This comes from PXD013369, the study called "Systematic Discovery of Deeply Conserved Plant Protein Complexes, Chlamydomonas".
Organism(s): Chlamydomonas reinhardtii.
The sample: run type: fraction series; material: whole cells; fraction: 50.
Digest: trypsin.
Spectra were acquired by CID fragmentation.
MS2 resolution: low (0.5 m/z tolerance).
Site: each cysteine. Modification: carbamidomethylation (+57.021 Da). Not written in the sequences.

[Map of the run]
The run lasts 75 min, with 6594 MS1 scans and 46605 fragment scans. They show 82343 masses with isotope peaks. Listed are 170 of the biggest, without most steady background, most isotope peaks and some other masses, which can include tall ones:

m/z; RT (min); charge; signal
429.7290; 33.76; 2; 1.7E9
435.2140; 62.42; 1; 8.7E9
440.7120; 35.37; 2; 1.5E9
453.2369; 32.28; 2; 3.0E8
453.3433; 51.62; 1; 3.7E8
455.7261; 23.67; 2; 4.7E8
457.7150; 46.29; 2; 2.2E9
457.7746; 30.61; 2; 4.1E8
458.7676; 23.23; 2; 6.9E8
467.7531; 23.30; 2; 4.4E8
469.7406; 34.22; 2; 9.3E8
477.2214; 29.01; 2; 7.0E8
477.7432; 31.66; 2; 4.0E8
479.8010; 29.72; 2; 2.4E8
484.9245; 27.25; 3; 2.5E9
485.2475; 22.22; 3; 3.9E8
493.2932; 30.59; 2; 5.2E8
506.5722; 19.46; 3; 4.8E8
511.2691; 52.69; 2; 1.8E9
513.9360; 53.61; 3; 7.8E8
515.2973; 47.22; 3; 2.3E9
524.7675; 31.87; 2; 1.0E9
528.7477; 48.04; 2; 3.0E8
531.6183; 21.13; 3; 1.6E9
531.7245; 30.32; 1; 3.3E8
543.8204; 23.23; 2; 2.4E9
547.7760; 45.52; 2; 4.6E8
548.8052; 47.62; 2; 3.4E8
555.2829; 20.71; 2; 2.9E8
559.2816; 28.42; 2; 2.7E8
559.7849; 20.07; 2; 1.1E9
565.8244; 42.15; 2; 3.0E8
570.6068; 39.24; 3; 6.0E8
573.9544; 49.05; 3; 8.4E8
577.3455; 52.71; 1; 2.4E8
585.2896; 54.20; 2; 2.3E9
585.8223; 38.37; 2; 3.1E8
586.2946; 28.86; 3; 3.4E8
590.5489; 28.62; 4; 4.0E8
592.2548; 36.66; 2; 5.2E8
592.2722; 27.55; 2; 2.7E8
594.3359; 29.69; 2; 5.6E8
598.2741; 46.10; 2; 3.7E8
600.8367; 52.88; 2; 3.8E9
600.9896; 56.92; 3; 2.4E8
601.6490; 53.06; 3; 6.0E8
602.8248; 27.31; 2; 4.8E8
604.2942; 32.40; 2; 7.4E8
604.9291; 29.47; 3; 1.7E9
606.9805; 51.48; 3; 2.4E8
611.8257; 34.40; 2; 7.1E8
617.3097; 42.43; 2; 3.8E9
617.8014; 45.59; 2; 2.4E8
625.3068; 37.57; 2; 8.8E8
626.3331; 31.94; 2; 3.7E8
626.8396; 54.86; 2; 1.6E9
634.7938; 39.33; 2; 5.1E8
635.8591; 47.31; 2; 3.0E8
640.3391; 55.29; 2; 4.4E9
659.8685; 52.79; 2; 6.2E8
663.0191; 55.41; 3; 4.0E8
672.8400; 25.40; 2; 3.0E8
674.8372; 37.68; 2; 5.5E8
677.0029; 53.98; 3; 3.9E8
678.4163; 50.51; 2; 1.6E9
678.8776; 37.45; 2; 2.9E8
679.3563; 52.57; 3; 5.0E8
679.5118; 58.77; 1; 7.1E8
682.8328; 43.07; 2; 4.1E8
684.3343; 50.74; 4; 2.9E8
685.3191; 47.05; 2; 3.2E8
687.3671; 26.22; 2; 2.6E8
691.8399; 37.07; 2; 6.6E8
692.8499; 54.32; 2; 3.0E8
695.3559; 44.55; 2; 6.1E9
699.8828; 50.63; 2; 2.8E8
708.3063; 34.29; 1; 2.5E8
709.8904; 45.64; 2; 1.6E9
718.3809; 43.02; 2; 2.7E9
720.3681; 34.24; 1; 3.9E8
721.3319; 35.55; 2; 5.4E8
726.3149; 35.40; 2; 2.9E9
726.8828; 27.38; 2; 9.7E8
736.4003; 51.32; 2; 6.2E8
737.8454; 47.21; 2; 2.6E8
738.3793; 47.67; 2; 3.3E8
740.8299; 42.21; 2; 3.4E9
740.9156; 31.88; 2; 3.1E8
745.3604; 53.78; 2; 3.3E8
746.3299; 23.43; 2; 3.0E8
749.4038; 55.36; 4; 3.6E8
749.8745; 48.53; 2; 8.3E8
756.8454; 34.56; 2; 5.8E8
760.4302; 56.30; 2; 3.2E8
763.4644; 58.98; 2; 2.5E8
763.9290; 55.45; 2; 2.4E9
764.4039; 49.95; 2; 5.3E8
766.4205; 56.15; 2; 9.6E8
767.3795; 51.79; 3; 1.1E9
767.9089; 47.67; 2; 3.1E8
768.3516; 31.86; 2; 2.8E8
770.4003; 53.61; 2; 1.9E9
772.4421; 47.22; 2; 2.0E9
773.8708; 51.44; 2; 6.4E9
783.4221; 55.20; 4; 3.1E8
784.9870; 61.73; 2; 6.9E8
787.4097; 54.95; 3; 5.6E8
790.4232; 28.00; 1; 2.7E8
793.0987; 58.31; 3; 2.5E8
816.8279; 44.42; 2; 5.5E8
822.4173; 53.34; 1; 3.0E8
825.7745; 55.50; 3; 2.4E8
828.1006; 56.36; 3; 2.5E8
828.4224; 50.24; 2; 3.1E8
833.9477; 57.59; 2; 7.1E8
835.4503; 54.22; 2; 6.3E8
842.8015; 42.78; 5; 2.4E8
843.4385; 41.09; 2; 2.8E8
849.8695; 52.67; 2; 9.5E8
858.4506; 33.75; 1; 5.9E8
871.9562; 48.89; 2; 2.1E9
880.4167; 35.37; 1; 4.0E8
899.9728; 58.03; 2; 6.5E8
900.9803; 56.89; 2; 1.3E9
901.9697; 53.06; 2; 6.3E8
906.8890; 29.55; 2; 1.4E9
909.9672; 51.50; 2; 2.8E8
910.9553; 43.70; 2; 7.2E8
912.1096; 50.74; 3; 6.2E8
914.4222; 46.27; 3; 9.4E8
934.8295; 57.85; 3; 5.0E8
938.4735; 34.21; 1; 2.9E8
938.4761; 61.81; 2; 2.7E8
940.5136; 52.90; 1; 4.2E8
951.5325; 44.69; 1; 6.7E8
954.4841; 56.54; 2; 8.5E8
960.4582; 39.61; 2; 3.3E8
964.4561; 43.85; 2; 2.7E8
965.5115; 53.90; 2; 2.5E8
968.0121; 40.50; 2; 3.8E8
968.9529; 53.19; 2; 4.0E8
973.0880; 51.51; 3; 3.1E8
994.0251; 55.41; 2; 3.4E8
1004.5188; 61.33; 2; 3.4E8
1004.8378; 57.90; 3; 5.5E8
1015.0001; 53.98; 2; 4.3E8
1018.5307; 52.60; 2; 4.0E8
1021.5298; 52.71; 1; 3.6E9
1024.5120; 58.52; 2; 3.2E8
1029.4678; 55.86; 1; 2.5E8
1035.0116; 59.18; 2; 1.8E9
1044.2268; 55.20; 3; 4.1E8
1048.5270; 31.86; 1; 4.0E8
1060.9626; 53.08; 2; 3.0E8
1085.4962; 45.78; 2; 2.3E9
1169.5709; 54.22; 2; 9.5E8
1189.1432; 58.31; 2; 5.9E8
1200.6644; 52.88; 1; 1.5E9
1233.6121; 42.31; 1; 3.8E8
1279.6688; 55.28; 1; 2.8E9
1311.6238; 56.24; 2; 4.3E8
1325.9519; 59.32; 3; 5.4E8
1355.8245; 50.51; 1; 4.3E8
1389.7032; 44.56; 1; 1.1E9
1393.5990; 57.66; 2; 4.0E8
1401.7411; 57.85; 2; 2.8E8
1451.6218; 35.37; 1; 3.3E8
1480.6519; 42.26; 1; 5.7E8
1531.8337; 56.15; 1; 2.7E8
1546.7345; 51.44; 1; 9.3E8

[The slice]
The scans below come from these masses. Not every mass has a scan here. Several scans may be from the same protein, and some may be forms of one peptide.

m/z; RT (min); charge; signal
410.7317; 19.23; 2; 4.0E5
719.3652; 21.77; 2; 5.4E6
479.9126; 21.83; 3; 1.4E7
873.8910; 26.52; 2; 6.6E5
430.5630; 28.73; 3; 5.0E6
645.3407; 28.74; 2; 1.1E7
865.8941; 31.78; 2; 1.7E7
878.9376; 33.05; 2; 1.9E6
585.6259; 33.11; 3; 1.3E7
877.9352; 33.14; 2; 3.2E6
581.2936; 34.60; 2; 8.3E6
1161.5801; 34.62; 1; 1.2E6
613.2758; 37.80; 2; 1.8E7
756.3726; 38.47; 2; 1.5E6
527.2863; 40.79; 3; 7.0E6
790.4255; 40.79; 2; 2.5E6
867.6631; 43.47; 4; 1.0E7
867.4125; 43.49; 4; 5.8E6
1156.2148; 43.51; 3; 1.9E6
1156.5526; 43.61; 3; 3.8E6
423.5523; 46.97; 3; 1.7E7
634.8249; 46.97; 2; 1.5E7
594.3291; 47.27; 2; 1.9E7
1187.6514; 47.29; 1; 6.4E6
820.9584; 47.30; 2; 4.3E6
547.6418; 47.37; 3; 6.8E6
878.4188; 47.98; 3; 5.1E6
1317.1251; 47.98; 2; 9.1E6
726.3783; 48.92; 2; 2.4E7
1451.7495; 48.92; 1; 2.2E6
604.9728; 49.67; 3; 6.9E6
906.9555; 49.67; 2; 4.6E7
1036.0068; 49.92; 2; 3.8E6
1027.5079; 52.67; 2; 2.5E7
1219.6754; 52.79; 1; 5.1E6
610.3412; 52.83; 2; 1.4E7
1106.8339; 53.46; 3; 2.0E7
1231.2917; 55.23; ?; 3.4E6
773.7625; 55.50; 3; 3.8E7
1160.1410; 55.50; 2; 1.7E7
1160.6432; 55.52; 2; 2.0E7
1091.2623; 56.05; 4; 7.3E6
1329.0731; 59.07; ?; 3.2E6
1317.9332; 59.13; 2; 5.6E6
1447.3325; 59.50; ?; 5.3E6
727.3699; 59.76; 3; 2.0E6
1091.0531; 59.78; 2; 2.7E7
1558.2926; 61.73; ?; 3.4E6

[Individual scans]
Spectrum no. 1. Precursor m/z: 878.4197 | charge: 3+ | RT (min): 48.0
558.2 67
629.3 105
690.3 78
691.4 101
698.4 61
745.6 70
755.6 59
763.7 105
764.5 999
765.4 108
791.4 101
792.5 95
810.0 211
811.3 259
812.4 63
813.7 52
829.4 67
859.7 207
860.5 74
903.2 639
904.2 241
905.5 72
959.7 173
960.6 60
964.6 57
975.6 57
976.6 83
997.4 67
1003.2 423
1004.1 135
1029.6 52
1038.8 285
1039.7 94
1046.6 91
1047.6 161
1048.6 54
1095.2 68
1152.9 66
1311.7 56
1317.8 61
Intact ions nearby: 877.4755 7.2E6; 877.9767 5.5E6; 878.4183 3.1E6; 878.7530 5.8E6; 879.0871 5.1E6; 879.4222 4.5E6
Best hit: [Acetyl]-SEADLASLSVEDSQASVGSKPDAEAK (0.90)
Protein: aspartate--tRNA ligase (CHLRE_06g279150v5, A8J1X8)
Fragment matches: 745.6 y15^2+, 810.0 y16^2+, 859.7 y17^2+, 903.2 y18^2+, 959.7 y19^2+, 1003.2 y20^2+, 1038.8 y21^2+, 1095.2 y22^2+, 1152.9 y23^2+, 558.2 b5, 629.3 b6, 829.4 b8, 1029.6 y21-18^2+, 698.4 b7-18, 811.3 b8-18, 764.5 b15-18^2+, 812.4 b8-18 13C

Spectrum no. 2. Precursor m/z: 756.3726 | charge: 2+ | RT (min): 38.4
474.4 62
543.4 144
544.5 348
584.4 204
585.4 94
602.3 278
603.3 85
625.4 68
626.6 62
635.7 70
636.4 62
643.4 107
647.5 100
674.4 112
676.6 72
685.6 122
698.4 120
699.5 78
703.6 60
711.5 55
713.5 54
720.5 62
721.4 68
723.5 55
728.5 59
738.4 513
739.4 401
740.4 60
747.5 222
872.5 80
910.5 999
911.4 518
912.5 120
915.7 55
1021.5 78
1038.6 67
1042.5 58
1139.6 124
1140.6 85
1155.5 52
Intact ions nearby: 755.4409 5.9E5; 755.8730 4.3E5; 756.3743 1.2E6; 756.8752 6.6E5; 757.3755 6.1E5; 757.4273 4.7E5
Best hit: AAVMTQPDPEDPLK (0.99)
Protein: aspartate--tRNA ligase (CHLRE_06g279150v5, A8J1X8)
Fragment matches: 698.4 y6, 910.5 y8, 1038.6 y9, 1139.6 y10, 685.6 y12^2+, 474.4 b5, 602.3 b6, 1155.5 b11, 1021.5 y9-17, 584.4 b6-18 or y5-17, 747.5 precursor-18^2+, 603.3 b6 13C, 1140.6 y10 13C

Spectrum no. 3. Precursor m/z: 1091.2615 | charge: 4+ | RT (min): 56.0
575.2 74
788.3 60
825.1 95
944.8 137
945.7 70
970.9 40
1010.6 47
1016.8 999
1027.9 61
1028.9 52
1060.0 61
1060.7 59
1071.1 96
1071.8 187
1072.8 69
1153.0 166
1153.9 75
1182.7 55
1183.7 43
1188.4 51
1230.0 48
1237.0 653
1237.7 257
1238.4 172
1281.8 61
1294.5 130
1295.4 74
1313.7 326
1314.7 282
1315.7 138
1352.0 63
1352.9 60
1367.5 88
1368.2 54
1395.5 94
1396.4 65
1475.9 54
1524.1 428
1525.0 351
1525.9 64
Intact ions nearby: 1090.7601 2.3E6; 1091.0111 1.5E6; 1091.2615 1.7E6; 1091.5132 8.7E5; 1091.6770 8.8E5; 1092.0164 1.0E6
Best hit: YPSAVRPFYTMPCSDDPAYSN[Deamidated]SYDVFIRGEEIISGAQR isolated at M+2 (0.40); else YPSAVRPFYTMPCSDDPAYSNSYDVFIRGEEIISGAQR isolated at M+3 (0.25); else YPSAVRPFYTMPCSDDPAYSNSYDVFIRGEEIISGAQ[Deamidated]R isolated at M+2 (0.25)
Deamidation and a 13C precursor both add about 1 Da.
Protein: aspartate--tRNA ligase (CHLRE_06g279150v5, A8J1X8)
Fragment matches (best match): 1071.8 y19^2+, 1153.0 y20^2+, 1237.0 y22^2+, 825.1 y22^3+, 1294.5 y23^2+, 1352.0 y24^2+, 1395.5 y25^2+, 1524.1 y27^2+, 1016.8 y27^3+, 1367.5 y36^3+, 1182.7 b10, 1313.7 b11, 944.8 b16^2+, 1183.7 b10 13C, 1314.7 b11 13C

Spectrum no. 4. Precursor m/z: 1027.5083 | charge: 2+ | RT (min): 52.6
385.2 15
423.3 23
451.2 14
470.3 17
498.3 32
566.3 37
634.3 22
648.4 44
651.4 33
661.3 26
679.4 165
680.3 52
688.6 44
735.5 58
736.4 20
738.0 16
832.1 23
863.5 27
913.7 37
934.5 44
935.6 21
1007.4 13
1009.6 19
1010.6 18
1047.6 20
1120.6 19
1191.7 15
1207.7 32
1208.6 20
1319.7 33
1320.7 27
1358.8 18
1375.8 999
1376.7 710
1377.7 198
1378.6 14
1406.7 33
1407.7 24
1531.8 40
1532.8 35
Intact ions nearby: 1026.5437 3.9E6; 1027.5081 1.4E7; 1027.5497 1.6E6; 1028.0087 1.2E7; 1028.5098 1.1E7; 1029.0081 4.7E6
Best hit: LDYMGVPACLAQSPQLYK (0.99)
Protein: aspartate--tRNA ligase (CHLRE_06g279150v5, A8J1X8)
Fragment matches: 423.3 y3, 648.4 y5, 735.5 y6, 863.5 y7, 934.5 y8, 1207.7 y10, 1375.8 y12, 688.6 y12^2+, 1531.8 y14, 832.1 y15^2+, 913.7 y16^2+, 679.4 b6, 1007.4 b9, 1120.6 b10, 1191.7 b11, 1319.7 b12, 1406.7 b13, 1358.8 y12-17, 661.3 b6-18, 651.4 a6, 680.3 b6 13C, 736.4 y6 13C, 935.6 y8 13C, 1208.6 y10 13C, 1320.7 b12 13C, 1376.7 y12 13C, 1407.7 b13 13C, 1532.8 y14 13C

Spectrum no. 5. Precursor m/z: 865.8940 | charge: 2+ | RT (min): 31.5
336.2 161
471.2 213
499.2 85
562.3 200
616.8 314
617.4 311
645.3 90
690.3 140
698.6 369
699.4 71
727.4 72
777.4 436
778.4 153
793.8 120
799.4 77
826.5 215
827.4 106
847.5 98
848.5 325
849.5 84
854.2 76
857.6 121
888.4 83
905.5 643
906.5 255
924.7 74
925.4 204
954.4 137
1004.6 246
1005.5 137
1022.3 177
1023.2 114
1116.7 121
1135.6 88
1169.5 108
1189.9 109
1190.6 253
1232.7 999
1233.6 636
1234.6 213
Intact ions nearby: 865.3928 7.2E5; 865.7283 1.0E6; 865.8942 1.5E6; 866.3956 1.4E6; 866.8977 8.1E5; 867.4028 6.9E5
Best hit: YGDYPMVQSQGQTTR (0.99)
Protein: aspartate--tRNA ligase (CHLRE_06g279150v5, A8J1X8)
Fragment matches: 562.3 y5, 690.3 y6, 777.4 y7, 905.5 y8, 1004.6 y9, 1135.6 y10, 1232.7 y11, 616.8 y11^2+, 698.6 y12^2+, 336.2 b3, 499.2 b4, 727.4 b6, 826.5 b7, 954.4 b8, 1169.5 b10, 888.4 y8-17, 471.2 a4, 778.4 y7 13C, 827.4 b7 13C, 906.5 y8 13C, 1005.5 y9 13C, 1233.6 y11 13C

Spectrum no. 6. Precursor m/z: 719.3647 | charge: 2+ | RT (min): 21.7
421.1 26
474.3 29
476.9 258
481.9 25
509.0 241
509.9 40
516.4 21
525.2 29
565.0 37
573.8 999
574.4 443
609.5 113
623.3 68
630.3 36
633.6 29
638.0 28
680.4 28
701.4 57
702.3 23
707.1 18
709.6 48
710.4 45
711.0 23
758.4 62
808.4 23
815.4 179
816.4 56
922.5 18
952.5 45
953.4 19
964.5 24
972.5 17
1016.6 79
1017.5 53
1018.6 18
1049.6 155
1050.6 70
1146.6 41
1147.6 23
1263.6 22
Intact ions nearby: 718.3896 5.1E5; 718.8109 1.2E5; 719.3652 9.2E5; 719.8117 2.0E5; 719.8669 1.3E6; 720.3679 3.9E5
Best hit: YGAPPHGGAGVGLER (0.99)
Protein: aspartate--tRNA ligase (CHLRE_06g279150v5, A8J1X8)
Fragment matches: 474.3 y4, 630.3 y6, 701.4 y7, 758.4 y8, 815.4 y9, 952.5 y10, 476.9 y10^2+, 1049.6 y11, 525.2 y11^2+, 1146.6 y12, 573.8 y12^2+, 609.5 y13^2+, 638.0 y14^2+, 623.3 b6, 680.4 b7, 808.4 b9, 964.5 b11, 1263.6 b14, 710.4 precursor-18^2+, 702.3 y7 13C, 816.4 y9 13C, 953.4 y10 13C, 1050.6 y11 13C, 1147.6 y12 13C

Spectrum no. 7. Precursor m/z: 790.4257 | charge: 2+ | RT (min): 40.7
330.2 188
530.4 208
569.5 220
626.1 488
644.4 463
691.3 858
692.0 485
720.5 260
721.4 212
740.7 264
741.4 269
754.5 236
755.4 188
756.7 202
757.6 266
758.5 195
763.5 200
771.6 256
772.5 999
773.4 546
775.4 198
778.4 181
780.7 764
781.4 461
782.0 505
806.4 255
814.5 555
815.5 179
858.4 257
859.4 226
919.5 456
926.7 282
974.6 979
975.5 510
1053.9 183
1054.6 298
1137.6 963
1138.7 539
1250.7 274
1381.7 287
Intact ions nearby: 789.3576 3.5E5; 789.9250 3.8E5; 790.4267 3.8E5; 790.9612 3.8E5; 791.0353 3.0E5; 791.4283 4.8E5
Best hit: VVMLYCGLNNIRK (0.99)
Protein: aspartate--tRNA ligase (CHLRE_06g279150v5, A8J1X8)
Fragment matches: 530.4 y4, 644.4 y5, 757.6 y6, 814.5 y7, 974.6 y8, 1137.6 y9, 569.5 y9^2+, 1250.7 y10, 626.1 y10^2+, 1381.7 y11, 691.3 y11^2+, 741.4 y12^2+, 330.2 b3, 781.4 precursor-18^2+, 815.5 y7 13C, 975.5 y8 13C, 1138.7 y9 13C

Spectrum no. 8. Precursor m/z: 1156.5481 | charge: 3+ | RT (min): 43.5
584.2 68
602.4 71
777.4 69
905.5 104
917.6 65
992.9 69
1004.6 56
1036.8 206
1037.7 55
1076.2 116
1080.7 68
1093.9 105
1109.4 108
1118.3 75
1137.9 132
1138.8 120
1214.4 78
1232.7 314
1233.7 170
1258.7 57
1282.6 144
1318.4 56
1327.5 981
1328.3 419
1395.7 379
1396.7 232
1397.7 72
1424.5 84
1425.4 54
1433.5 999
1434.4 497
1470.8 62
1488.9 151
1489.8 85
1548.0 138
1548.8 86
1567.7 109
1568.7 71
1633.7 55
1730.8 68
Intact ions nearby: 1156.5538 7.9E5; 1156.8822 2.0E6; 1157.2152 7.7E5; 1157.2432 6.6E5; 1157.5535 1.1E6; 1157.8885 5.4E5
Best hit: AAVMTQPDPEDPLKDKYGDYPMVQSQGQTTR isolated at M+1 (0.90)
Protein: aspartate--tRNA ligase (CHLRE_06g279150v5, A8J1X8)
Fragment matches: 777.4 y7, 905.5 y8, 1004.6 y9, 1232.7 y11, 1395.7 y12, 1567.7 y14, 1730.8 y15, 1214.4 y21^2+, 1327.5 y23^2+, 1433.5 y25^2+, 1548.0 y27^2+, 1076.2 y28^3+, 602.4 b6, 1036.8 b19^2+, 1118.3 b20^2+, 1318.4 y23-18^2+, 1424.5 y25-18^2+, 584.2 b6-18, 1233.7 y11 13C, 1396.7 y12 13C, 1568.7 y14 13C

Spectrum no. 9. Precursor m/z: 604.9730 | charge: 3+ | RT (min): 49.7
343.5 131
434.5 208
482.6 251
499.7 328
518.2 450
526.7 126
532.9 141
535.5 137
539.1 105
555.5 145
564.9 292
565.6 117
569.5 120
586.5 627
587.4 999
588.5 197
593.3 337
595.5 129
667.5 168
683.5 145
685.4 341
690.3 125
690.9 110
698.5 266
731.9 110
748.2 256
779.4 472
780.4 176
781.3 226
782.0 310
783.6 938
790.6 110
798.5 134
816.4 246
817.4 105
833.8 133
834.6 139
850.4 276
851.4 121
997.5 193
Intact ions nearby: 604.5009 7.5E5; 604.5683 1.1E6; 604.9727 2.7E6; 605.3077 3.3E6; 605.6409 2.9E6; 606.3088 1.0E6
Best hit: TATVQAIMFADETTVSK (0.90)
Protein: aspartate--tRNA ligase (CHLRE_06g279150v5, A8J1X8)
Fragment matches: 535.5 y5, 779.4 y7, 850.4 y8, 997.5 y9, 499.7 y9^2+, 564.9 y10^2+, 685.4 b7, 816.4 b8, 482.6 b9^2+, 518.2 b10^2+, 690.3 b13^2+, 790.6 b15^2+, 667.5 b7-18, 798.5 b8-18, 731.9 b14-18^2+, 780.4 y7 13C, 817.4 b8 13C, 851.4 y8 13C

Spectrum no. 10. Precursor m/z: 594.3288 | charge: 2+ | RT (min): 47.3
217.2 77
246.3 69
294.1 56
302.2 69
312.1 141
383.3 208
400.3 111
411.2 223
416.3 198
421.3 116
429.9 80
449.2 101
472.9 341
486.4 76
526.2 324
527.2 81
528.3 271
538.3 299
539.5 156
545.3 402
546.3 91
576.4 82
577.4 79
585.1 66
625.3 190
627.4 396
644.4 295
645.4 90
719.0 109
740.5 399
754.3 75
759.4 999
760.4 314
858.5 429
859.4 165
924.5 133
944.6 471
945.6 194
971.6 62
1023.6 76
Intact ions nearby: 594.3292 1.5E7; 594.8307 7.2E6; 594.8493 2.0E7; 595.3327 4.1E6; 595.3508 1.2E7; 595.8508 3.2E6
Best hit: ESIVDVEGIVK (0.99)
Protein: aspartate--tRNA ligase (CHLRE_06g279150v5, A8J1X8)
Fragment matches: 246.3 y2, 416.3 y4, 545.3 y5, 644.4 y6, 759.4 y7, 858.5 y8, 429.9 y8^2+, 971.6 y9, 486.4 y9^2+, 217.2 b2, 528.3 y5-17, 627.4 y6-17, 312.1 b3-18, 411.2 b4-18, 526.2 b5-18, 625.3 b6-18, 754.3 b7-18, 924.5 b9-18, 1023.6 b10-18, 302.2 a3, 527.2 b5-18 13C, 546.3 y5 13C, 645.4 y6 13C, 760.4 y7 13C, 859.4 y8 13C

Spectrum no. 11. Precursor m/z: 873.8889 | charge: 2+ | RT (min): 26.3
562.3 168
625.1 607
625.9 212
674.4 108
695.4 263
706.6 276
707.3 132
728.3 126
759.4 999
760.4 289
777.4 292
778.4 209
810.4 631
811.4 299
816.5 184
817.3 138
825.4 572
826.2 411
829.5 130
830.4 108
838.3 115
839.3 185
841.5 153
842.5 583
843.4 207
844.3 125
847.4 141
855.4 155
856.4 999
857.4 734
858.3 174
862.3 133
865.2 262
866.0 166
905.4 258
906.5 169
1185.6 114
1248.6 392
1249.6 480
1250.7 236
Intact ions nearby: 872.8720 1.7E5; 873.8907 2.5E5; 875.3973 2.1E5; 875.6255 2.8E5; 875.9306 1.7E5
Against scan 5, this peptide measures about 15.99 Da heavier. Shared peaks include that scan's y5, y7 and y8. Shifted by that mass, divided by the ion's charge: scan 5's b7 to 842.5, b10 to 1185.6, y11 to 1248.6, y11^2+ to 625.1, y12^2+ to 706.6.
Best hit: YGDYPM[Oxidation]VQSQGQTTR (0.90)
Protein: aspartate--tRNA ligase (CHLRE_06g279150v5, A8J1X8)
Fragment matches: 562.3 y5, 777.4 y7, 905.4 y8, 1248.6 y11, 625.1 y11^2+, 706.6 y12^2+, 842.5 b7, 1185.6 b10, 865.2 precursor-18^2+, 843.4 b7 13C, 906.5 y8 13C

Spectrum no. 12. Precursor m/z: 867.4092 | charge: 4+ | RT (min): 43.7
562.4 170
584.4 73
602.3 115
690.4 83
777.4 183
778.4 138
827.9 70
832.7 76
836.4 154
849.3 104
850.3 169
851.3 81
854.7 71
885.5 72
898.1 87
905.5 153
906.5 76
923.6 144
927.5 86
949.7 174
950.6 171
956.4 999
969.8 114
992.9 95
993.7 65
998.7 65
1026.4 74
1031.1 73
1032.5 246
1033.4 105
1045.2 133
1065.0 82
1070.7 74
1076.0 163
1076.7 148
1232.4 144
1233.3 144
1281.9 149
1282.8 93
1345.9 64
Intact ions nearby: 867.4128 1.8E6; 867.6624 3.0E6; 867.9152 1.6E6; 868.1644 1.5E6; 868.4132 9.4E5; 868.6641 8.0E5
Against scan 5, this peptide measures about 1735.83 Da heavier. Recurring here: scan 5's y5, y6, y7 and y8.
Best hit: AAVMTQPDPEDPLKDKYGDYPMVQSQGQTTR (0.90)
Protein: aspartate--tRNA ligase (CHLRE_06g279150v5, A8J1X8)
Fragment matches: 562.4 y5, 690.4 y6, 777.4 y7, 905.5 y8, 885.5 y23^3+, 923.6 y24^3+, 998.7 y26^3+, 1032.5 y27^3+, 1076.0 y28^3+, 602.3 b6, 1232.4 b22^2+, 1281.9 b23^2+, 1345.9 b24^2+, 584.4 b6-18, 906.5 y8 13C

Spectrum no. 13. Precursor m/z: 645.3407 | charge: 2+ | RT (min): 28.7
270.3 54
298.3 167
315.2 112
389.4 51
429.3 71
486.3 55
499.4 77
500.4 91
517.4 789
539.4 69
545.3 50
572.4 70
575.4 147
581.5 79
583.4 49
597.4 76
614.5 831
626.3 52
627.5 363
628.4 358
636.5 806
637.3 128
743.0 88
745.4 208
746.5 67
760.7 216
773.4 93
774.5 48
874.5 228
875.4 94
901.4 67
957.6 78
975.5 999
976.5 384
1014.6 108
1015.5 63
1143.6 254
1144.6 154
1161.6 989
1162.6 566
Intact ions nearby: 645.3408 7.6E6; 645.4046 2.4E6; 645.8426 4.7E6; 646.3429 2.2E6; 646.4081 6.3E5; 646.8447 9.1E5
Best hit: KWTEVEQLEK (0.99)
Protein: aspartate--tRNA ligase (CHLRE_06g279150v5, A8J1X8)
Fragment matches: 389.4 y3, 517.4 y4, 745.4 y6, 874.5 y7, 975.5 y8, 1161.6 y9, 581.5 y9^2+, 315.2 b2, 545.3 b4, 773.4 b6, 901.4 b7, 1014.6 b8, 1143.6 b9, 499.4 y4-18, 500.4 y4-17, 957.6 y8-18, 298.3 b2-17, 626.3 b5-18, 636.5 precursor-18^2+, 746.5 y6 13C, 774.5 b6 13C, 875.4 y7 13C, 976.5 y8 13C, 1015.5 b8 13C, 1162.6 y9 13C

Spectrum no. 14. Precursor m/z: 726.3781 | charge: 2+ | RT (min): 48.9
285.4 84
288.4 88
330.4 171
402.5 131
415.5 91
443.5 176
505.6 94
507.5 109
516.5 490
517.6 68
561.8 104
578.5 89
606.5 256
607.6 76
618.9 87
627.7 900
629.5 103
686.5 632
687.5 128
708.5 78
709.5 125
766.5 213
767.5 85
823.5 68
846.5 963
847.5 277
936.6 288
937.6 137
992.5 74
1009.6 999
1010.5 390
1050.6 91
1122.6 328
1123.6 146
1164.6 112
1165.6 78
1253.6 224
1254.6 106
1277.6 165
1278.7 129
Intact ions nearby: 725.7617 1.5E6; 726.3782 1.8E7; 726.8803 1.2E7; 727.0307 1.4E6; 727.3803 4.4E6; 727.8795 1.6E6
Compared with scan 7, this peptide measures about 128.10 Da lighter. The peaks in common include scan 7's b3. Moved by the same mass: scan 7's y4 to 402.5 (y3 here), y5 to 516.5 (y4 here), y6 to 629.5 (y5 here), y7 to 686.5 (y6 here), y8 to 846.5 (y7 here).
Best hit: VVMLYCGLNNIR (0.99)
Protein: aspartate--tRNA ligase (CHLRE_06g279150v5, A8J1X8)
Fragment matches: 288.4 y2, 402.5 y3, 516.5 y4, 629.5 y5, 686.5 y6, 846.5 y7, 1009.6 y8, 505.6 y8^2+, 1122.6 y9, 561.8 y9^2+, 1253.6 y10, 627.7 y10^2+, 330.4 b3, 443.5 b4, 606.5 b5, 766.5 b6, 823.5 b7, 936.6 b8, 1050.6 b9, 1164.6 b10, 1277.6 b11, 992.5 y8-17, 578.5 a5, 517.6 y4 13C, 607.6 b5 13C, 687.5 y6 13C, 767.5 b6 13C, 847.5 y7 13C, 937.6 b8 13C, 1010.5 y8 13C, 1123.6 y9 13C, 1165.6 b10 13C, 1254.6 y10 13C, 1278.7 b11 13C

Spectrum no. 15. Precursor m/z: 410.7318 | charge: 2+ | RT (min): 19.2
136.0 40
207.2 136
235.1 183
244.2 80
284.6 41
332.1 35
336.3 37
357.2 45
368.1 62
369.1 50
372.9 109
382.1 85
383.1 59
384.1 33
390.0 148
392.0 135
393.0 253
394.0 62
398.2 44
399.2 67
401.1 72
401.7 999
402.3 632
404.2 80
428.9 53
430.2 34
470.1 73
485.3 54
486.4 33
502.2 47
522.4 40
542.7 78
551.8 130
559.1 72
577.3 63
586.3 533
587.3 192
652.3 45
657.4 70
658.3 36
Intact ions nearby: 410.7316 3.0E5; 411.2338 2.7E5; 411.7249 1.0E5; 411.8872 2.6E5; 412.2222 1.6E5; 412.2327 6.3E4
Best hit: YATQIPK (0.99)
Protein: aspartate--tRNA ligase (CHLRE_06g279150v5, A8J1X8)
Fragment matches: 244.2 y2, 357.2 y3, 485.3 y4, 586.3 y5, 235.1 b2, 336.3 b3, 577.3 b5, 207.2 a2, 401.7 precursor-18^2+, 587.3 y5 13C

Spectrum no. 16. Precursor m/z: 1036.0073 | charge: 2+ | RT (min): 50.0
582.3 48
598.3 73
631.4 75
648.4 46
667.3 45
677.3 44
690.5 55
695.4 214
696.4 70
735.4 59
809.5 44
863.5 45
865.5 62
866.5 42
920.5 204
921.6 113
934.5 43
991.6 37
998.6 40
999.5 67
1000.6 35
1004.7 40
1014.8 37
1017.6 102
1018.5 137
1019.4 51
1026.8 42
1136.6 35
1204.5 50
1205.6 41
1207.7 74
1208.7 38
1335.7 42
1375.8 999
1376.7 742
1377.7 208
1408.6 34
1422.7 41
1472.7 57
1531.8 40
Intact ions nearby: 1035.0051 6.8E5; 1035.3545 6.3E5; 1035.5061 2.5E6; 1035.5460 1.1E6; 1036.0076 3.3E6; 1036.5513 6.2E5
Best hit: LDYM[Oxidation]GVPACLAQSPQLYK isolated at M+1 (0.90)
Protein: aspartate--tRNA ligase (CHLRE_06g279150v5, A8J1X8)
Fragment matches: 648.4 y5, 735.4 y6, 934.5 y8, 1375.8 y12, 1531.8 y14, 695.4 b6, 1136.6 b10, 1335.7 b12, 1422.7 b13, 677.3 b6-18, 667.3 a6, 696.4 b6 13C, 1376.7 y12 13C

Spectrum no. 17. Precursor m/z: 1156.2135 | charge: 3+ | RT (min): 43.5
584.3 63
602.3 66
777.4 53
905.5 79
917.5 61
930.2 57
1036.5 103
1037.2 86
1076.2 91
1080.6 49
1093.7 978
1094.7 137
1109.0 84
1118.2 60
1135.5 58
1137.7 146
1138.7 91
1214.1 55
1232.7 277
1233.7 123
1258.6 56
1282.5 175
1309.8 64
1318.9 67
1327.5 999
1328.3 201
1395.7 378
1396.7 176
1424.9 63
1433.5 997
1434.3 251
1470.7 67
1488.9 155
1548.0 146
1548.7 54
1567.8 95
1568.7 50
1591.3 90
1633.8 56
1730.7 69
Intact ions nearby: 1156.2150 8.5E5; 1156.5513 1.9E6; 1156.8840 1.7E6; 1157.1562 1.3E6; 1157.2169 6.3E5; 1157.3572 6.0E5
Same neutral mass as scan 12, at another charge and at about the same time. Shared peaks include scan 12's b6, y7, y8 and y28^3+.
Best hit: AAVMTQPDPEDPLKDKYGDYPMVQSQGQTTR (0.90)
Protein: aspartate--tRNA ligase (CHLRE_06g279150v5, A8J1X8)
Fragment matches: 777.4 y7, 905.5 y8, 1135.5 y10, 1232.7 y11, 1395.7 y12, 1567.8 y14, 1730.7 y15, 930.2 y16^2+, 1214.1 y21^2+, 1327.5 y23^2+, 1433.5 y25^2+, 1548.0 y27^2+, 1076.2 y28^3+, 602.3 b6, 1036.5 b19^2+, 1118.2 b20^2+, 584.3 b6-18, 1109.0 b20-18^2+ or y29^3+, 1233.7 y11 13C, 1396.7 y12 13C, 1568.7 y14 13C

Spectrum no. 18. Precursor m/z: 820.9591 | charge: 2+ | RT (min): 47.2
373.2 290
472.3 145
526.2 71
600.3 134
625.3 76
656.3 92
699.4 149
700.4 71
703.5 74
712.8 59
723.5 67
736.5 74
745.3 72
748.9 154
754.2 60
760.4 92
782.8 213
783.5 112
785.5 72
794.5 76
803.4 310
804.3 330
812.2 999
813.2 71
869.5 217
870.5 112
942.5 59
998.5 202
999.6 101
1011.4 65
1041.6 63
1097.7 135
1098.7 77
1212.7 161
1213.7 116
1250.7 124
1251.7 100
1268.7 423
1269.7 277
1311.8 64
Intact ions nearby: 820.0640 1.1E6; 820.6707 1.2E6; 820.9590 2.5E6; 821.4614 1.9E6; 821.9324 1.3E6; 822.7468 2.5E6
Relative to scan 10, this peptide measures about 453.26 Da heavier. Shifted by that mass: scan 10's y2 to 699.4 (y6 here), y4 to 869.5 (y8 here), y5 to 998.5 (y9 here), y6 to 1097.7 (y10 here), y7 to 1212.7 (y11 here).
Best hit: ESIVDVEGIVKVPEK (0.99)
Protein: aspartate--tRNA ligase (CHLRE_06g279150v5, A8J1X8)
Fragment matches: 373.2 y3, 472.3 y4, 600.3 y5, 699.4 y6, 869.5 y8, 998.5 y9, 1097.7 y10, 1212.7 y11, 1311.8 y12, 656.3 y12^2+, 712.8 y13^2+, 942.5 b9, 1041.6 b10, 1268.7 b12, 794.5 y7-18, 526.2 b5-18, 625.3 b6-18, 754.2 b7-18, 1250.7 b12-18, 812.2 precursor-18^2+, 700.4 y6 13C, 870.5 y8 13C, 999.6 y9 13C, 1098.7 y10 13C, 1213.7 y11 13C, 1269.7 b12 13C

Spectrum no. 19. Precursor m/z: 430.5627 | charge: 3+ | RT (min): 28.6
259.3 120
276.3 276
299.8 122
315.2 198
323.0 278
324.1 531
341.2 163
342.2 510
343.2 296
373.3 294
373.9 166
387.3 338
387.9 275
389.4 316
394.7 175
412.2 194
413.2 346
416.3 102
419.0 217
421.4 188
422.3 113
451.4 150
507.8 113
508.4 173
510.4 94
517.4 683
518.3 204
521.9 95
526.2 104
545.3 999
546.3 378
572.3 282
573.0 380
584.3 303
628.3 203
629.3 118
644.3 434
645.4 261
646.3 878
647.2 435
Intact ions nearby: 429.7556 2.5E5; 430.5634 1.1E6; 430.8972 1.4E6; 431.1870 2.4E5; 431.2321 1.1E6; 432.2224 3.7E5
Same neutral mass as scan 13, at another charge and at about the same time. Recurring here: scan 13's b2, b4, y3 and y4.
Best hit: KWTEVEQLEK (0.99)
Protein: aspartate--tRNA ligase (CHLRE_06g279150v5, A8J1X8)
Fragment matches: 276.3 y2, 389.4 y3, 517.4 y4, 259.3 y4^2+, 646.3 y5, 324.1 y5^2+, 373.3 y6^2+, 315.2 b2, 416.3 b3, 545.3 b4, 644.3 b5, 387.3 b6^2+, 451.4 b7^2+, 507.8 b8^2+, 572.3 b9^2+ or y9-18^2+, 518.3 y4 13C, 546.3 b4 13C, 647.2 y5 13C

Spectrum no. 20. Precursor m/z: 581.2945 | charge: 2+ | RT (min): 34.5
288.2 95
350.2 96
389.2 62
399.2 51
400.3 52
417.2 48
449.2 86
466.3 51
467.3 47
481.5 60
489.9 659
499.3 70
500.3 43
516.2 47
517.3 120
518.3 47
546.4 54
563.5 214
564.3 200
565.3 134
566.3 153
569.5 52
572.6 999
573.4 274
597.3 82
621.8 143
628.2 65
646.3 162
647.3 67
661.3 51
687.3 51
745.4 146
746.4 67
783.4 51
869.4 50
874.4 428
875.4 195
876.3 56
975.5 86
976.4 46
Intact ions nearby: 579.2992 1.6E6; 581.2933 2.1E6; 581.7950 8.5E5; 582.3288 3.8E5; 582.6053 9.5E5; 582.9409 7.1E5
Against scan 19, this peptide measures about 128.09 Da lighter. Shared peaks include that scan's y4 and y5. Shifted by that mass: that scan's b3 to 288.2 (b2 here), b4 to 417.2 (b3 here), b5 to 516.2 (b4 here).
Best hit: WTEVEQLEK (0.99)
Protein: aspartate--tRNA ligase (CHLRE_06g279150v5, A8J1X8)
Fragment matches: 517.3 y4, 646.3 y5, 745.4 y6, 874.4 y7, 975.5 y8, 288.2 b2, 417.2 b3, 516.2 b4, 499.3 y4-18, 399.2 b3-18, 869.4 b7-17, 572.6 precursor-18^2+, 518.3 y4 13C, 647.3 y5 13C, 746.4 y6 13C, 875.4 y7 13C, 976.4 y8 13C

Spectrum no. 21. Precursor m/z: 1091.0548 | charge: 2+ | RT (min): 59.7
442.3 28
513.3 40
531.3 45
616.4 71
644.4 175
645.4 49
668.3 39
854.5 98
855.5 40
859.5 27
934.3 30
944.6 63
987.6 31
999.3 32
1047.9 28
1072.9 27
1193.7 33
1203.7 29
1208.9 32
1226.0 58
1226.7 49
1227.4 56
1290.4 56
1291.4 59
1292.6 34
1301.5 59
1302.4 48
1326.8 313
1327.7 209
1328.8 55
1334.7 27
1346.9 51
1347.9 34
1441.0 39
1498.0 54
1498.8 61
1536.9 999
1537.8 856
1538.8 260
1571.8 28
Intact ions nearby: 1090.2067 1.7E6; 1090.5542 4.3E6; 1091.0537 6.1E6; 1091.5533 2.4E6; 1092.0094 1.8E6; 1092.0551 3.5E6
Best hit: AIECGIPLPEIQSYIDSFK isolated at M+1 (0.90)
Protein: aspartate--tRNA ligase (CHLRE_06g279150v5, A8J1X8)
Fragment matches: 859.5 y7, 987.6 y8, 1326.8 y11, 1536.9 y13, 934.3 y16^2+, 531.3 b5, 644.4 b6, 854.5 b8, 1193.7 b11, 1571.8 b14, 513.3 b5-18, 616.4 a6, 645.4 b6 13C, 855.5 b8 13C, 1327.7 y11 13C, 1537.8 y13 13C

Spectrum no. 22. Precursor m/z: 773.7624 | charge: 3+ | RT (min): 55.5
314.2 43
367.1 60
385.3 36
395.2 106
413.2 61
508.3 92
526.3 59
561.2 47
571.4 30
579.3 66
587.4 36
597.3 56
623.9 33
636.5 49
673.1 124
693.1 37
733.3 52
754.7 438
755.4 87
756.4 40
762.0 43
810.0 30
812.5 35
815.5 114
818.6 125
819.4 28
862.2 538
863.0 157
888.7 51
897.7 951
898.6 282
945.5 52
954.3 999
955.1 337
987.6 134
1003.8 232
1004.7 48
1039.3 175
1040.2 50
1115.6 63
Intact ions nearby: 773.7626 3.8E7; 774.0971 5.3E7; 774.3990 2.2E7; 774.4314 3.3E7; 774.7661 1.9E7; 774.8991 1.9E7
Best hit: ELAVIASQYPFEIPTFKPLR (0.99)
Protein: aspartate--tRNA ligase (CHLRE_06g279150v5, A8J1X8)
Fragment matches: 385.3 y3, 673.1 y11^2+, 754.7 y12^2+, 818.6 y13^2+, 862.2 y14^2+, 897.7 y15^2+, 954.3 y16^2+, 636.5 y16^3+, 1003.8 y17^2+, 1039.3 y18^2+, 314.2 b3, 413.2 b4, 526.3 b5, 597.3 b6, 812.5 b8, 395.2 b4-18, 508.3 b5-18, 579.3 b6-18

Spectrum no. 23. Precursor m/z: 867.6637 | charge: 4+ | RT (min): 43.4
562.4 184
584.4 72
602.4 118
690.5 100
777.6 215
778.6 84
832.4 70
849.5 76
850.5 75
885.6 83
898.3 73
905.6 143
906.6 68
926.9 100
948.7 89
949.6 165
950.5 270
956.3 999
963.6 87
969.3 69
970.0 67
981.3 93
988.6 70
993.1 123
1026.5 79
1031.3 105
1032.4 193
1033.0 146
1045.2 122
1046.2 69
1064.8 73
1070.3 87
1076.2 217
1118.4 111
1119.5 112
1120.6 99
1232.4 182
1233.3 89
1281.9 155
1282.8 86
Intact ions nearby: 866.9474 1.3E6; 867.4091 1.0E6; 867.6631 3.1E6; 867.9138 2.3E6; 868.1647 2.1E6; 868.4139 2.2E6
Best hit: AAVMTQPDPEDPLKDKYGDYPMVQSQGQTTR isolated at M+1 (0.90)
Protein: aspartate--tRNA ligase (CHLRE_06g279150v5, A8J1X8)
Fragment matches: 562.4 y5, 690.5 y6, 777.6 y7, 905.6 y8, 1032.4 y27^3+, 1076.2 y28^3+, 602.4 b6, 950.5 b17^2+, 1118.4 b20^2+, 1232.4 b22^2+, 1281.9 b23^2+, 926.9 b25^3+, 969.3 b26^3+, 988.6 b27^3+, 584.4 b6-18, 778.6 y7 13C, 906.6 y8 13C

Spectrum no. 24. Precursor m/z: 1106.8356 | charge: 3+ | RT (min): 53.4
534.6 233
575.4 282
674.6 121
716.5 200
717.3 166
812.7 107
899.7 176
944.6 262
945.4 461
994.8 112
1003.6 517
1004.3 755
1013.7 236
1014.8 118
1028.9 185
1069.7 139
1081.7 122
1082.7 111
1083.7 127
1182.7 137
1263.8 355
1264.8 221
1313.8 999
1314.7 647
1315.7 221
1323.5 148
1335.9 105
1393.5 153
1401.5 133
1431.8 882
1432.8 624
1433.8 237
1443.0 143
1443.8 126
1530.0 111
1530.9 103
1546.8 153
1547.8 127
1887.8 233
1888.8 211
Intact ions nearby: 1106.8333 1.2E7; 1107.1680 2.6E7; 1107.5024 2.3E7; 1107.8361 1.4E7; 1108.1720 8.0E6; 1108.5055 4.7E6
Best hit: YPSAVRPFYTMPCSDDPAYSNSYDVFIR (0.99)
Protein: aspartate--tRNA ligase (CHLRE_06g279150v5, A8J1X8)
Fragment matches: 534.6 y4, 812.7 y6, 899.7 y7, 1013.7 y8, 1263.8 y10, 1431.8 y12, 716.5 y12^2+, 1546.8 y13, 1003.6 y17^2+, 1323.5 y22^2+, 1401.5 y23^2+, 1530.0 y26^2+, 674.6 b6, 1081.7 b9, 1182.7 b10, 1313.8 b11, 1887.8 b16, 944.6 b16^2+, 1028.9 b18^2+, 1335.9 b23^2+, 1393.5 b24^2+, 1443.0 b25^2+, 1083.7 y9-17, 994.8 y17-18^2+, 1014.8 y8 13C, 1264.8 y10 13C, 1314.7 b11 13C, 1432.8 y12 13C, 1547.8 y13 13C, 1888.8 b16 13C

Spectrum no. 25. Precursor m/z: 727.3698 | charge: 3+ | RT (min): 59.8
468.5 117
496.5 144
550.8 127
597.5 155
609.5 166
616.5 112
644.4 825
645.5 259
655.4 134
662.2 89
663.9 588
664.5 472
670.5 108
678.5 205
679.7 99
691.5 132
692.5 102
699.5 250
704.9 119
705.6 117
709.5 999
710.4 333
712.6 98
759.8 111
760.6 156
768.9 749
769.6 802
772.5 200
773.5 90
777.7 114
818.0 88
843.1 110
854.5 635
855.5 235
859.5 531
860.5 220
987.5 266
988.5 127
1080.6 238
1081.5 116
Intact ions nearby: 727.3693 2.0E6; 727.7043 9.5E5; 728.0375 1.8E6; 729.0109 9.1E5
Best hit: AIECGIPLPEIQSYIDSFK (0.90)
Protein: aspartate--tRNA ligase (CHLRE_06g279150v5, A8J1X8)
Fragment matches: 609.5 y5, 772.5 y6, 859.5 y7, 987.5 y8, 550.8 y9^2+, 663.9 y11^2+, 768.9 y13^2+, 644.4 b6, 1080.6 b10, 597.5 b11^2+, 704.9 b13^2+, 843.1 b15^2+, 777.7 b14-18^2+, 645.5 b6 13C, 773.5 y6 13C, 860.5 y7 13C, 988.5 y8 13C, 1081.5 b10 13C

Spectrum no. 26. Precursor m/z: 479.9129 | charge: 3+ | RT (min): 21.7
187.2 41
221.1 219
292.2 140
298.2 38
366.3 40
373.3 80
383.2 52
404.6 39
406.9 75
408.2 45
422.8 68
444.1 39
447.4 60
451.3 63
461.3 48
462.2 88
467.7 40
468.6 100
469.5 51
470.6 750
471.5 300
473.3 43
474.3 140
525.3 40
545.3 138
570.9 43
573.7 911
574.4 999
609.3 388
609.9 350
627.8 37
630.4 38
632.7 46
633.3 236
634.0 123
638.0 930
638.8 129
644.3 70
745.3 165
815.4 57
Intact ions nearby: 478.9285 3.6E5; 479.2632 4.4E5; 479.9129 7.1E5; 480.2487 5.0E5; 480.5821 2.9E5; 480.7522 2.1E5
Same neutral mass as scan 6, in a different charge state and at about the same time. Recurring here: that scan's y4, y6, y9, y11^2+, y12^2+, y13^2+ and y14^2+.
Best hit: YGAPPHGGAGVGLER (0.99)
Protein: aspartate--tRNA ligase (CHLRE_06g279150v5, A8J1X8)
Fragment matches: 474.3 y4, 630.4 y6, 815.4 y9, 408.2 y9^2+, 525.3 y11^2+, 573.7 y12^2+, 609.3 y13^2+, 638.0 y14^2+, 221.1 b2, 292.2 b3

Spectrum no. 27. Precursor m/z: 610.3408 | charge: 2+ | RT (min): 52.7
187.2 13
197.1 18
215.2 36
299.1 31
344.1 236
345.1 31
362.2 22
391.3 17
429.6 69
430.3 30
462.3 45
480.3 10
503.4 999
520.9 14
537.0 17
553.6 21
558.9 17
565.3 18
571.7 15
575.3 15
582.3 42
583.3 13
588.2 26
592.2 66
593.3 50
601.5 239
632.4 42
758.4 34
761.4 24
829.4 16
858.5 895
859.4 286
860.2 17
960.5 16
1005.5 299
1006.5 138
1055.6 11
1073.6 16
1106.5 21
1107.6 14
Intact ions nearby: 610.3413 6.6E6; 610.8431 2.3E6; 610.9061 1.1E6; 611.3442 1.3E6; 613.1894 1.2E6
Best hit: LTFPEGIAMLK (0.99)
Protein: aspartate--tRNA ligase (CHLRE_06g279150v5, A8J1X8)
Fragment matches: 462.3 y4, 632.4 y6, 761.4 y7, 858.5 y8, 429.6 y8^2+, 1005.5 y9, 503.4 y9^2+, 1106.5 y10, 215.2 b2, 362.2 b3, 588.2 b5, 758.4 b7, 829.4 b8, 197.1 b2-18, 344.1 b3-18, 1055.6 b10-18, 187.2 a2, 601.5 precursor-18^2+, 859.4 y8 13C, 1006.5 y9 13C, 1107.6 y10 13C

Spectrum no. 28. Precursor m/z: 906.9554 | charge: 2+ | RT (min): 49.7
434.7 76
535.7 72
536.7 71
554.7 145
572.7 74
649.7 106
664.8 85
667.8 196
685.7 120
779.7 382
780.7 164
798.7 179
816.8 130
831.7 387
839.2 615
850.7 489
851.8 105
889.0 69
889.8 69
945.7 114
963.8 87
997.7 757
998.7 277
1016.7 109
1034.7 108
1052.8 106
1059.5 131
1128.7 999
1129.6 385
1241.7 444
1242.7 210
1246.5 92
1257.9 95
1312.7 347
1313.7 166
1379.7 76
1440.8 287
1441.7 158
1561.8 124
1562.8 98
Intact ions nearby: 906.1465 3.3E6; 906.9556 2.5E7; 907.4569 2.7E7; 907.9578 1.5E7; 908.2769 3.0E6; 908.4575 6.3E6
The same neutral mass as scan 9, at another charge and at about the same time. Shared peaks include that scan's b7, b8, y5, y7, y8 and y9.
Best hit: TATVQAIMFADETTVSK (0.99)
Protein: aspartate--tRNA ligase (CHLRE_06g279150v5, A8J1X8)
Fragment matches: 434.7 y4, 535.7 y5, 664.8 y6, 779.7 y7, 850.7 y8, 997.7 y9, 1128.7 y10, 1241.7 y11, 1312.7 y12, 1440.8 y13, 572.7 b6, 685.7 b7, 816.8 b8, 963.8 b9, 1034.7 b10, 1379.7 b13, 798.7 b8-18, 945.7 b9-18, 1016.7 b10-18, 1561.8 b15-18, 780.7 y7 13C, 851.8 y8 13C, 998.7 y9 13C, 1129.6 y10 13C, 1242.7 y11 13C, 1313.7 y12 13C, 1441.7 y13 13C, 1562.8 b15-18 13C

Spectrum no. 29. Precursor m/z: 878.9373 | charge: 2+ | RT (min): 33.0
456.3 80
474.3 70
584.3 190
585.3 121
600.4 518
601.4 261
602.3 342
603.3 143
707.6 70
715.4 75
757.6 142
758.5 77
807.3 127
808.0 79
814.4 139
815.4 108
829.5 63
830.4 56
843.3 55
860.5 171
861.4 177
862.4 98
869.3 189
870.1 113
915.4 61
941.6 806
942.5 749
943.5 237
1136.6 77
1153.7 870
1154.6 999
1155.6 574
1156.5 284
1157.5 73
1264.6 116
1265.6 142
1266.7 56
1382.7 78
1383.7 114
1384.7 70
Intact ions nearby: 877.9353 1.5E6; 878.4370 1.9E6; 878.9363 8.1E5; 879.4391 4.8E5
Best hit: AAVMTQPDPEDPLKDK isolated at M+2 (0.99)
Protein: aspartate--tRNA ligase (CHLRE_06g279150v5, A8J1X8)
Fragment matches: 600.4 y5, 715.4 y6, 941.6 y8, 1153.7 y10, 1382.7 y12, 757.6 y13^2+, 807.3 y14^2+, 474.3 b5, 602.3 b6, 814.4 b8, 1136.6 y10-17, 1264.6 y11-17, 456.3 b5-18, 584.3 b6-18, 869.3 precursor-18^2+, 601.4 y5 13C, 603.3 b6 13C

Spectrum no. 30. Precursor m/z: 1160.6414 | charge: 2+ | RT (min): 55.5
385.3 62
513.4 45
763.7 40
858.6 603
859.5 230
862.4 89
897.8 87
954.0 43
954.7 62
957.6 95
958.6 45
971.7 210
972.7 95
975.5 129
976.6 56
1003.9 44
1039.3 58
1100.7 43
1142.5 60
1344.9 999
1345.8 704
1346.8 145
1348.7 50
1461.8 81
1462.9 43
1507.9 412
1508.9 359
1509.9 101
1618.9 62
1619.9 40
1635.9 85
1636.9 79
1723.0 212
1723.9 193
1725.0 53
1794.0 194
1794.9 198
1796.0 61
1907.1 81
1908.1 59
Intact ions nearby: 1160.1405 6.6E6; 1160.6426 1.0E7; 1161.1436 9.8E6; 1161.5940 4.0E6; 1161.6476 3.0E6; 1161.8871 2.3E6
Best hit: ELAVIASQYPFEIPTFKPLR isolated at M+1 (0.99)
Protein: aspartate--tRNA ligase (CHLRE_06g279150v5, A8J1X8)
Fragment matches: 513.4 y4, 858.6 y7, 971.7 y8, 1100.7 y9, 1344.9 y11, 1507.9 y12, 1635.9 y13, 1723.0 y14, 862.4 y14^2+, 1794.0 y15, 897.8 y15^2+, 1907.1 y16, 954.0 y16^2+, 1003.9 y17^2+, 1039.3 y18^2+, 975.5 b9, 1348.7 b12, 1461.8 b13, 1618.9 y13-17, 957.6 b9-18, 859.5 y7 13C, 972.7 y8 13C, 976.6 b9 13C, 1345.8 y11 13C, 1462.9 b13 13C, 1508.9 y12 13C, 1619.9 y13-17 13C, 1636.9 y13 13C, 1723.9 y14 13C, 1794.9 y15 13C, 1908.1 y16 13C

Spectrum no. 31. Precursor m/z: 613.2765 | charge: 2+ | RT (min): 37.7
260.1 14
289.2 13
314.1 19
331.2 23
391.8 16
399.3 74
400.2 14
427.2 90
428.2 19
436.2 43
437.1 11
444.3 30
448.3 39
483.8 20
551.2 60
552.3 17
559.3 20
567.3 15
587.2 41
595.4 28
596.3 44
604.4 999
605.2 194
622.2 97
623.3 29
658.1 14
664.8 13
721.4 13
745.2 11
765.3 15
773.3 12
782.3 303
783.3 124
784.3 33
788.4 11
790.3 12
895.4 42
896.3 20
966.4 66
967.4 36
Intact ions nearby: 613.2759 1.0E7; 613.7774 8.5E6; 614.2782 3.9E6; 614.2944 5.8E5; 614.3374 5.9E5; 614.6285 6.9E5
Best hit: QMAICADFNR (0.99)
Protein: aspartate--tRNA ligase (CHLRE_06g279150v5, A8J1X8)
Fragment matches: 289.2 y2, 436.2 y3, 551.2 y4, 622.2 y5, 782.3 y6, 895.4 y7, 448.3 y7^2+, 966.4 y8, 331.2 b3, 444.3 b4, 790.3 b7, 427.2 b4-17, 587.2 b5-17, 604.4 precursor-18^2+, 428.2 b4-17 13C, 437.1 y3 13C, 552.3 y4 13C, 623.3 y5 13C, 783.3 y6 13C, 896.3 y7 13C, 967.4 y8 13C

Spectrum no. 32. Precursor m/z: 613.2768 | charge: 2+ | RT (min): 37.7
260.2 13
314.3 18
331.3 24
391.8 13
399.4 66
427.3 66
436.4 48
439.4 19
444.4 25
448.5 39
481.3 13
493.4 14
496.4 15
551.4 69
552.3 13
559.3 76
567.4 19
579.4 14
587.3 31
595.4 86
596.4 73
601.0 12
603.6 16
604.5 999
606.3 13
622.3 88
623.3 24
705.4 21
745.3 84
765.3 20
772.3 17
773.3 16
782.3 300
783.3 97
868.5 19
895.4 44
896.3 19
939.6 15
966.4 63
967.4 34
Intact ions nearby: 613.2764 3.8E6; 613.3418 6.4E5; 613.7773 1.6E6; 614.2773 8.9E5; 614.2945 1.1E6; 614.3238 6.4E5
The same precursor as scan 31 and at about the same time. Shared peaks include scan 31's b4, y3, y4, y5, y6, y7, y7^2+ and y8.
Best hit: QMAICADFNR (0.99)
Protein: aspartate--tRNA ligase (CHLRE_06g279150v5, A8J1X8)
Fragment matches: 436.4 y3, 551.4 y4, 622.3 y5, 782.3 y6, 895.4 y7, 448.5 y7^2+, 966.4 y8, 331.3 b3, 444.4 b4, 765.3 y6-17, 427.3 b4-17, 587.3 b5-17, 604.5 precursor-18^2+, 552.3 y4 13C, 623.3 y5 13C, 783.3 y6 13C, 896.3 y7 13C, 967.4 y8 13C

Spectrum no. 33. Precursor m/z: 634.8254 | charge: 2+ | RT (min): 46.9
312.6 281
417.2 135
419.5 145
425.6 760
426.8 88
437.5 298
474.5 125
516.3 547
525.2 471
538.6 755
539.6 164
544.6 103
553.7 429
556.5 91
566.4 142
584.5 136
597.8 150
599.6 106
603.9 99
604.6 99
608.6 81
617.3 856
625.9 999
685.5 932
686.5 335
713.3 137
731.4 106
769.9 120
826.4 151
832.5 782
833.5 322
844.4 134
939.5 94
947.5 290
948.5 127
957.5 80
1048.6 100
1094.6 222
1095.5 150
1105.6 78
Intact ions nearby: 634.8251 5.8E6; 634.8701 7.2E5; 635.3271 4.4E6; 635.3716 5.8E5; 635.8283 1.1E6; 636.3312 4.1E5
Best hit: YGTDFFILHR (0.99)
Protein: aspartate--tRNA ligase (CHLRE_06g279150v5, A8J1X8)
Fragment matches: 312.6 y2, 425.6 y3, 538.6 y4, 685.5 y5, 832.5 y6, 947.5 y7, 474.5 y7^2+, 1048.6 y8, 525.2 y8^2+, 1105.6 y9, 553.7 y9^2+, 437.5 b4, 584.5 b5, 731.4 b6, 844.4 b7, 957.5 b8, 1094.6 b9, 566.4 b5-18, 713.3 b6-18, 826.4 b7-18, 625.9 precursor-18^2+, 426.8 y3 13C, 539.6 y4 13C, 686.5 y5 13C, 833.5 y6 13C, 948.5 y7 13C, 1095.5 b9 13C

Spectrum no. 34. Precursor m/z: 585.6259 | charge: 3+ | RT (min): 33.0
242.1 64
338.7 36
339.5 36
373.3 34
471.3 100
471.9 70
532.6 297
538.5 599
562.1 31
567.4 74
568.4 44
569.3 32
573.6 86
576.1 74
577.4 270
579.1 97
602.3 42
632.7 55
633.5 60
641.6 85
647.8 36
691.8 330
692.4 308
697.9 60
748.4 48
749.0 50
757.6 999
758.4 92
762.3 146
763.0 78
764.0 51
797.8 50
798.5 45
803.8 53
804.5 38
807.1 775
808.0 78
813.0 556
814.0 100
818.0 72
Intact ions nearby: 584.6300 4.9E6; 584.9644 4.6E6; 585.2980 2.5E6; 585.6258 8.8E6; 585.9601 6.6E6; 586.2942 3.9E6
Relative to scan 17, this peptide measures about 1711.76 Da lighter. Shared peaks include that scan's b6. Shifted by that mass, divided by the ion's charge: that scan's y23^2+ to 471.3 (y8^2+ here), y25^2+ to 577.4 (y10^2+ here), y27^2+ to 691.8 (y12^2+ here).
Best hit: AAVMTQPDPEDPLKDK (0.90)
Protein: aspartate--tRNA ligase (CHLRE_06g279150v5, A8J1X8)
Fragment matches: 471.3 y8^2+, 577.4 y10^2+, 641.6 y11^2+, 691.8 y12^2+, 757.6 y13^2+, 807.1 y14^2+, 538.5 y14^3+, 242.1 b3, 602.3 b6

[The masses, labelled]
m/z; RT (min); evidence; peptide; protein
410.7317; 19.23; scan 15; YATQIPK; aspartate--tRNA ligase (A8J1X8)
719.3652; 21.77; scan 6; YGAPPHGGAGVGLER; aspartate--tRNA ligase (A8J1X8)
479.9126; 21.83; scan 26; YGAPPHGGAGVGLER; aspartate--tRNA ligase (A8J1X8)
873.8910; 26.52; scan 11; YGDYPM[Oxidation]VQSQGQTTR; aspartate--tRNA ligase (A8J1X8)
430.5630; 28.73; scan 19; KWTEVEQLEK; aspartate--tRNA ligase (A8J1X8)
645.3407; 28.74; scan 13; KWTEVEQLEK; aspartate--tRNA ligase (A8J1X8)
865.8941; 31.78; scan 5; YGDYPMVQSQGQTTR; aspartate--tRNA ligase (A8J1X8)
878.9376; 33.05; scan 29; AAVMTQPDPEDPLKDK isolated at M+2; aspartate--tRNA ligase (A8J1X8)
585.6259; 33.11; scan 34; AAVMTQPDPEDPLKDK; aspartate--tRNA ligase (A8J1X8)
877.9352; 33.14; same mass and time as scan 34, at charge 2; AAVMTQPDPEDPLKDK; aspartate--tRNA ligase (A8J1X8)
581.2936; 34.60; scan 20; WTEVEQLEK; aspartate--tRNA ligase (A8J1X8)
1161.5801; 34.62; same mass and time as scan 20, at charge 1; WTEVEQLEK; aspartate--tRNA ligase (A8J1X8)
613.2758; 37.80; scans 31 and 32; QMAICADFNR; aspartate--tRNA ligase (A8J1X8)
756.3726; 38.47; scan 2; AAVMTQPDPEDPLK; aspartate--tRNA ligase (A8J1X8)
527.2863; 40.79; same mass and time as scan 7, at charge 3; VVMLYCGLNNIRK; aspartate--tRNA ligase (A8J1X8)
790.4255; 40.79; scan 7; VVMLYCGLNNIRK; aspartate--tRNA ligase (A8J1X8)
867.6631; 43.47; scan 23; AAVMTQPDPEDPLKDKYGDYPMVQSQGQTTR isolated at M+1; aspartate--tRNA ligase (A8J1X8)
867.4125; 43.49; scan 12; AAVMTQPDPEDPLKDKYGDYPMVQSQGQTTR; aspartate--tRNA ligase (A8J1X8)
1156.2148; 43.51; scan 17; AAVMTQPDPEDPLKDKYGDYPMVQSQGQTTR; aspartate--tRNA ligase (A8J1X8)
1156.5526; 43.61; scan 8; AAVMTQPDPEDPLKDKYGDYPMVQSQGQTTR isolated at M+1; aspartate--tRNA ligase (A8J1X8)
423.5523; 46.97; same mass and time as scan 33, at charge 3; YGTDFFILHR; aspartate--tRNA ligase (A8J1X8)
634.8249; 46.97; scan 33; YGTDFFILHR; aspartate--tRNA ligase (A8J1X8)
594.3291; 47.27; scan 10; ESIVDVEGIVK; aspartate--tRNA ligase (A8J1X8)
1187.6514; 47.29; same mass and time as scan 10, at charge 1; ESIVDVEGIVK; aspartate--tRNA ligase (A8J1X8)
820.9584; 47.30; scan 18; ESIVDVEGIVKVPEK; aspartate--tRNA ligase (A8J1X8)
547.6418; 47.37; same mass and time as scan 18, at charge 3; ESIVDVEGIVKVPEK; aspartate--tRNA ligase (A8J1X8)
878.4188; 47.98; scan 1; [Acetyl]-SEADLASLSVEDSQASVGSKPDAEAK; aspartate--tRNA ligase (A8J1X8)
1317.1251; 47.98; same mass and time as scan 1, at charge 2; [Acetyl]-SEADLASLSVEDSQASVGSKPDAEAK; aspartate--tRNA ligase (A8J1X8)
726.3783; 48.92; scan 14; VVMLYCGLNNIR; aspartate--tRNA ligase (A8J1X8)
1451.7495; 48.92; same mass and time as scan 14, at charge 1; VVMLYCGLNNIR; aspartate--tRNA ligase (A8J1X8)
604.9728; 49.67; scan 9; TATVQAIMFADETTVSK; aspartate--tRNA ligase (A8J1X8)
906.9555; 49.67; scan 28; TATVQAIMFADETTVSK; aspartate--tRNA ligase (A8J1X8)
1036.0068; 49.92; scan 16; LDYM[Oxidation]GVPACLAQSPQLYK isolated at M+1; aspartate--tRNA ligase (A8J1X8)
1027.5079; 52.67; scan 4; LDYMGVPACLAQSPQLYK; aspartate--tRNA ligase (A8J1X8)
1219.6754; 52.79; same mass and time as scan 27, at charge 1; LTFPEGIAMLK; aspartate--tRNA ligase (A8J1X8)
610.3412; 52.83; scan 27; LTFPEGIAMLK; aspartate--tRNA ligase (A8J1X8)
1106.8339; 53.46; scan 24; YPSAVRPFYTMPCSDDPAYSNSYDVFIR; aspartate--tRNA ligase (A8J1X8)
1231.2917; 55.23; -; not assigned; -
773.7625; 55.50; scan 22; ELAVIASQYPFEIPTFKPLR; aspartate--tRNA ligase (A8J1X8)
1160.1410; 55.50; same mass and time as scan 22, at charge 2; ELAVIASQYPFEIPTFKPLR; aspartate--tRNA ligase (A8J1X8)
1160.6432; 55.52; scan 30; ELAVIASQYPFEIPTFKPLR isolated at M+1; aspartate--tRNA ligase (A8J1X8)
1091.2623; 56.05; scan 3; YPSAVRPFYTMPCSDDPAYSN[Deamidated]SYDVFIRGEEIISGAQR isolated at M+2 (uncertain); aspartate--tRNA ligase (A8J1X8)
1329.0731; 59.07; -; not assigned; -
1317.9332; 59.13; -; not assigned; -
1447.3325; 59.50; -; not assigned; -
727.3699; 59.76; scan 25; AIECGIPLPEIQSYIDSFK; aspartate--tRNA ligase (A8J1X8)
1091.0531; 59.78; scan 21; AIECGIPLPEIQSYIDSFK isolated at M+1; aspartate--tRNA ligase (A8J1X8)
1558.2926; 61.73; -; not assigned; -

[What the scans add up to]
- Scans 1, 2, 3, 4, 5, 6, 7, 8, 9, 10, 11, 12, 13, 14, 15, 16, 17, 18, 19, 20, 21, 22, 23, 24, 25, 26, 27, 28, 29, 30, 31, 32, 33 and 34: 22 peptides of aspartate--tRNA ligase (CHLRE_06g279150v5, A8J1X8). These scans cover residues 2-27, 53-93, 124-140, 145-166, 282-309, 369-399, 428-475 and 486-532 of its 545 residues.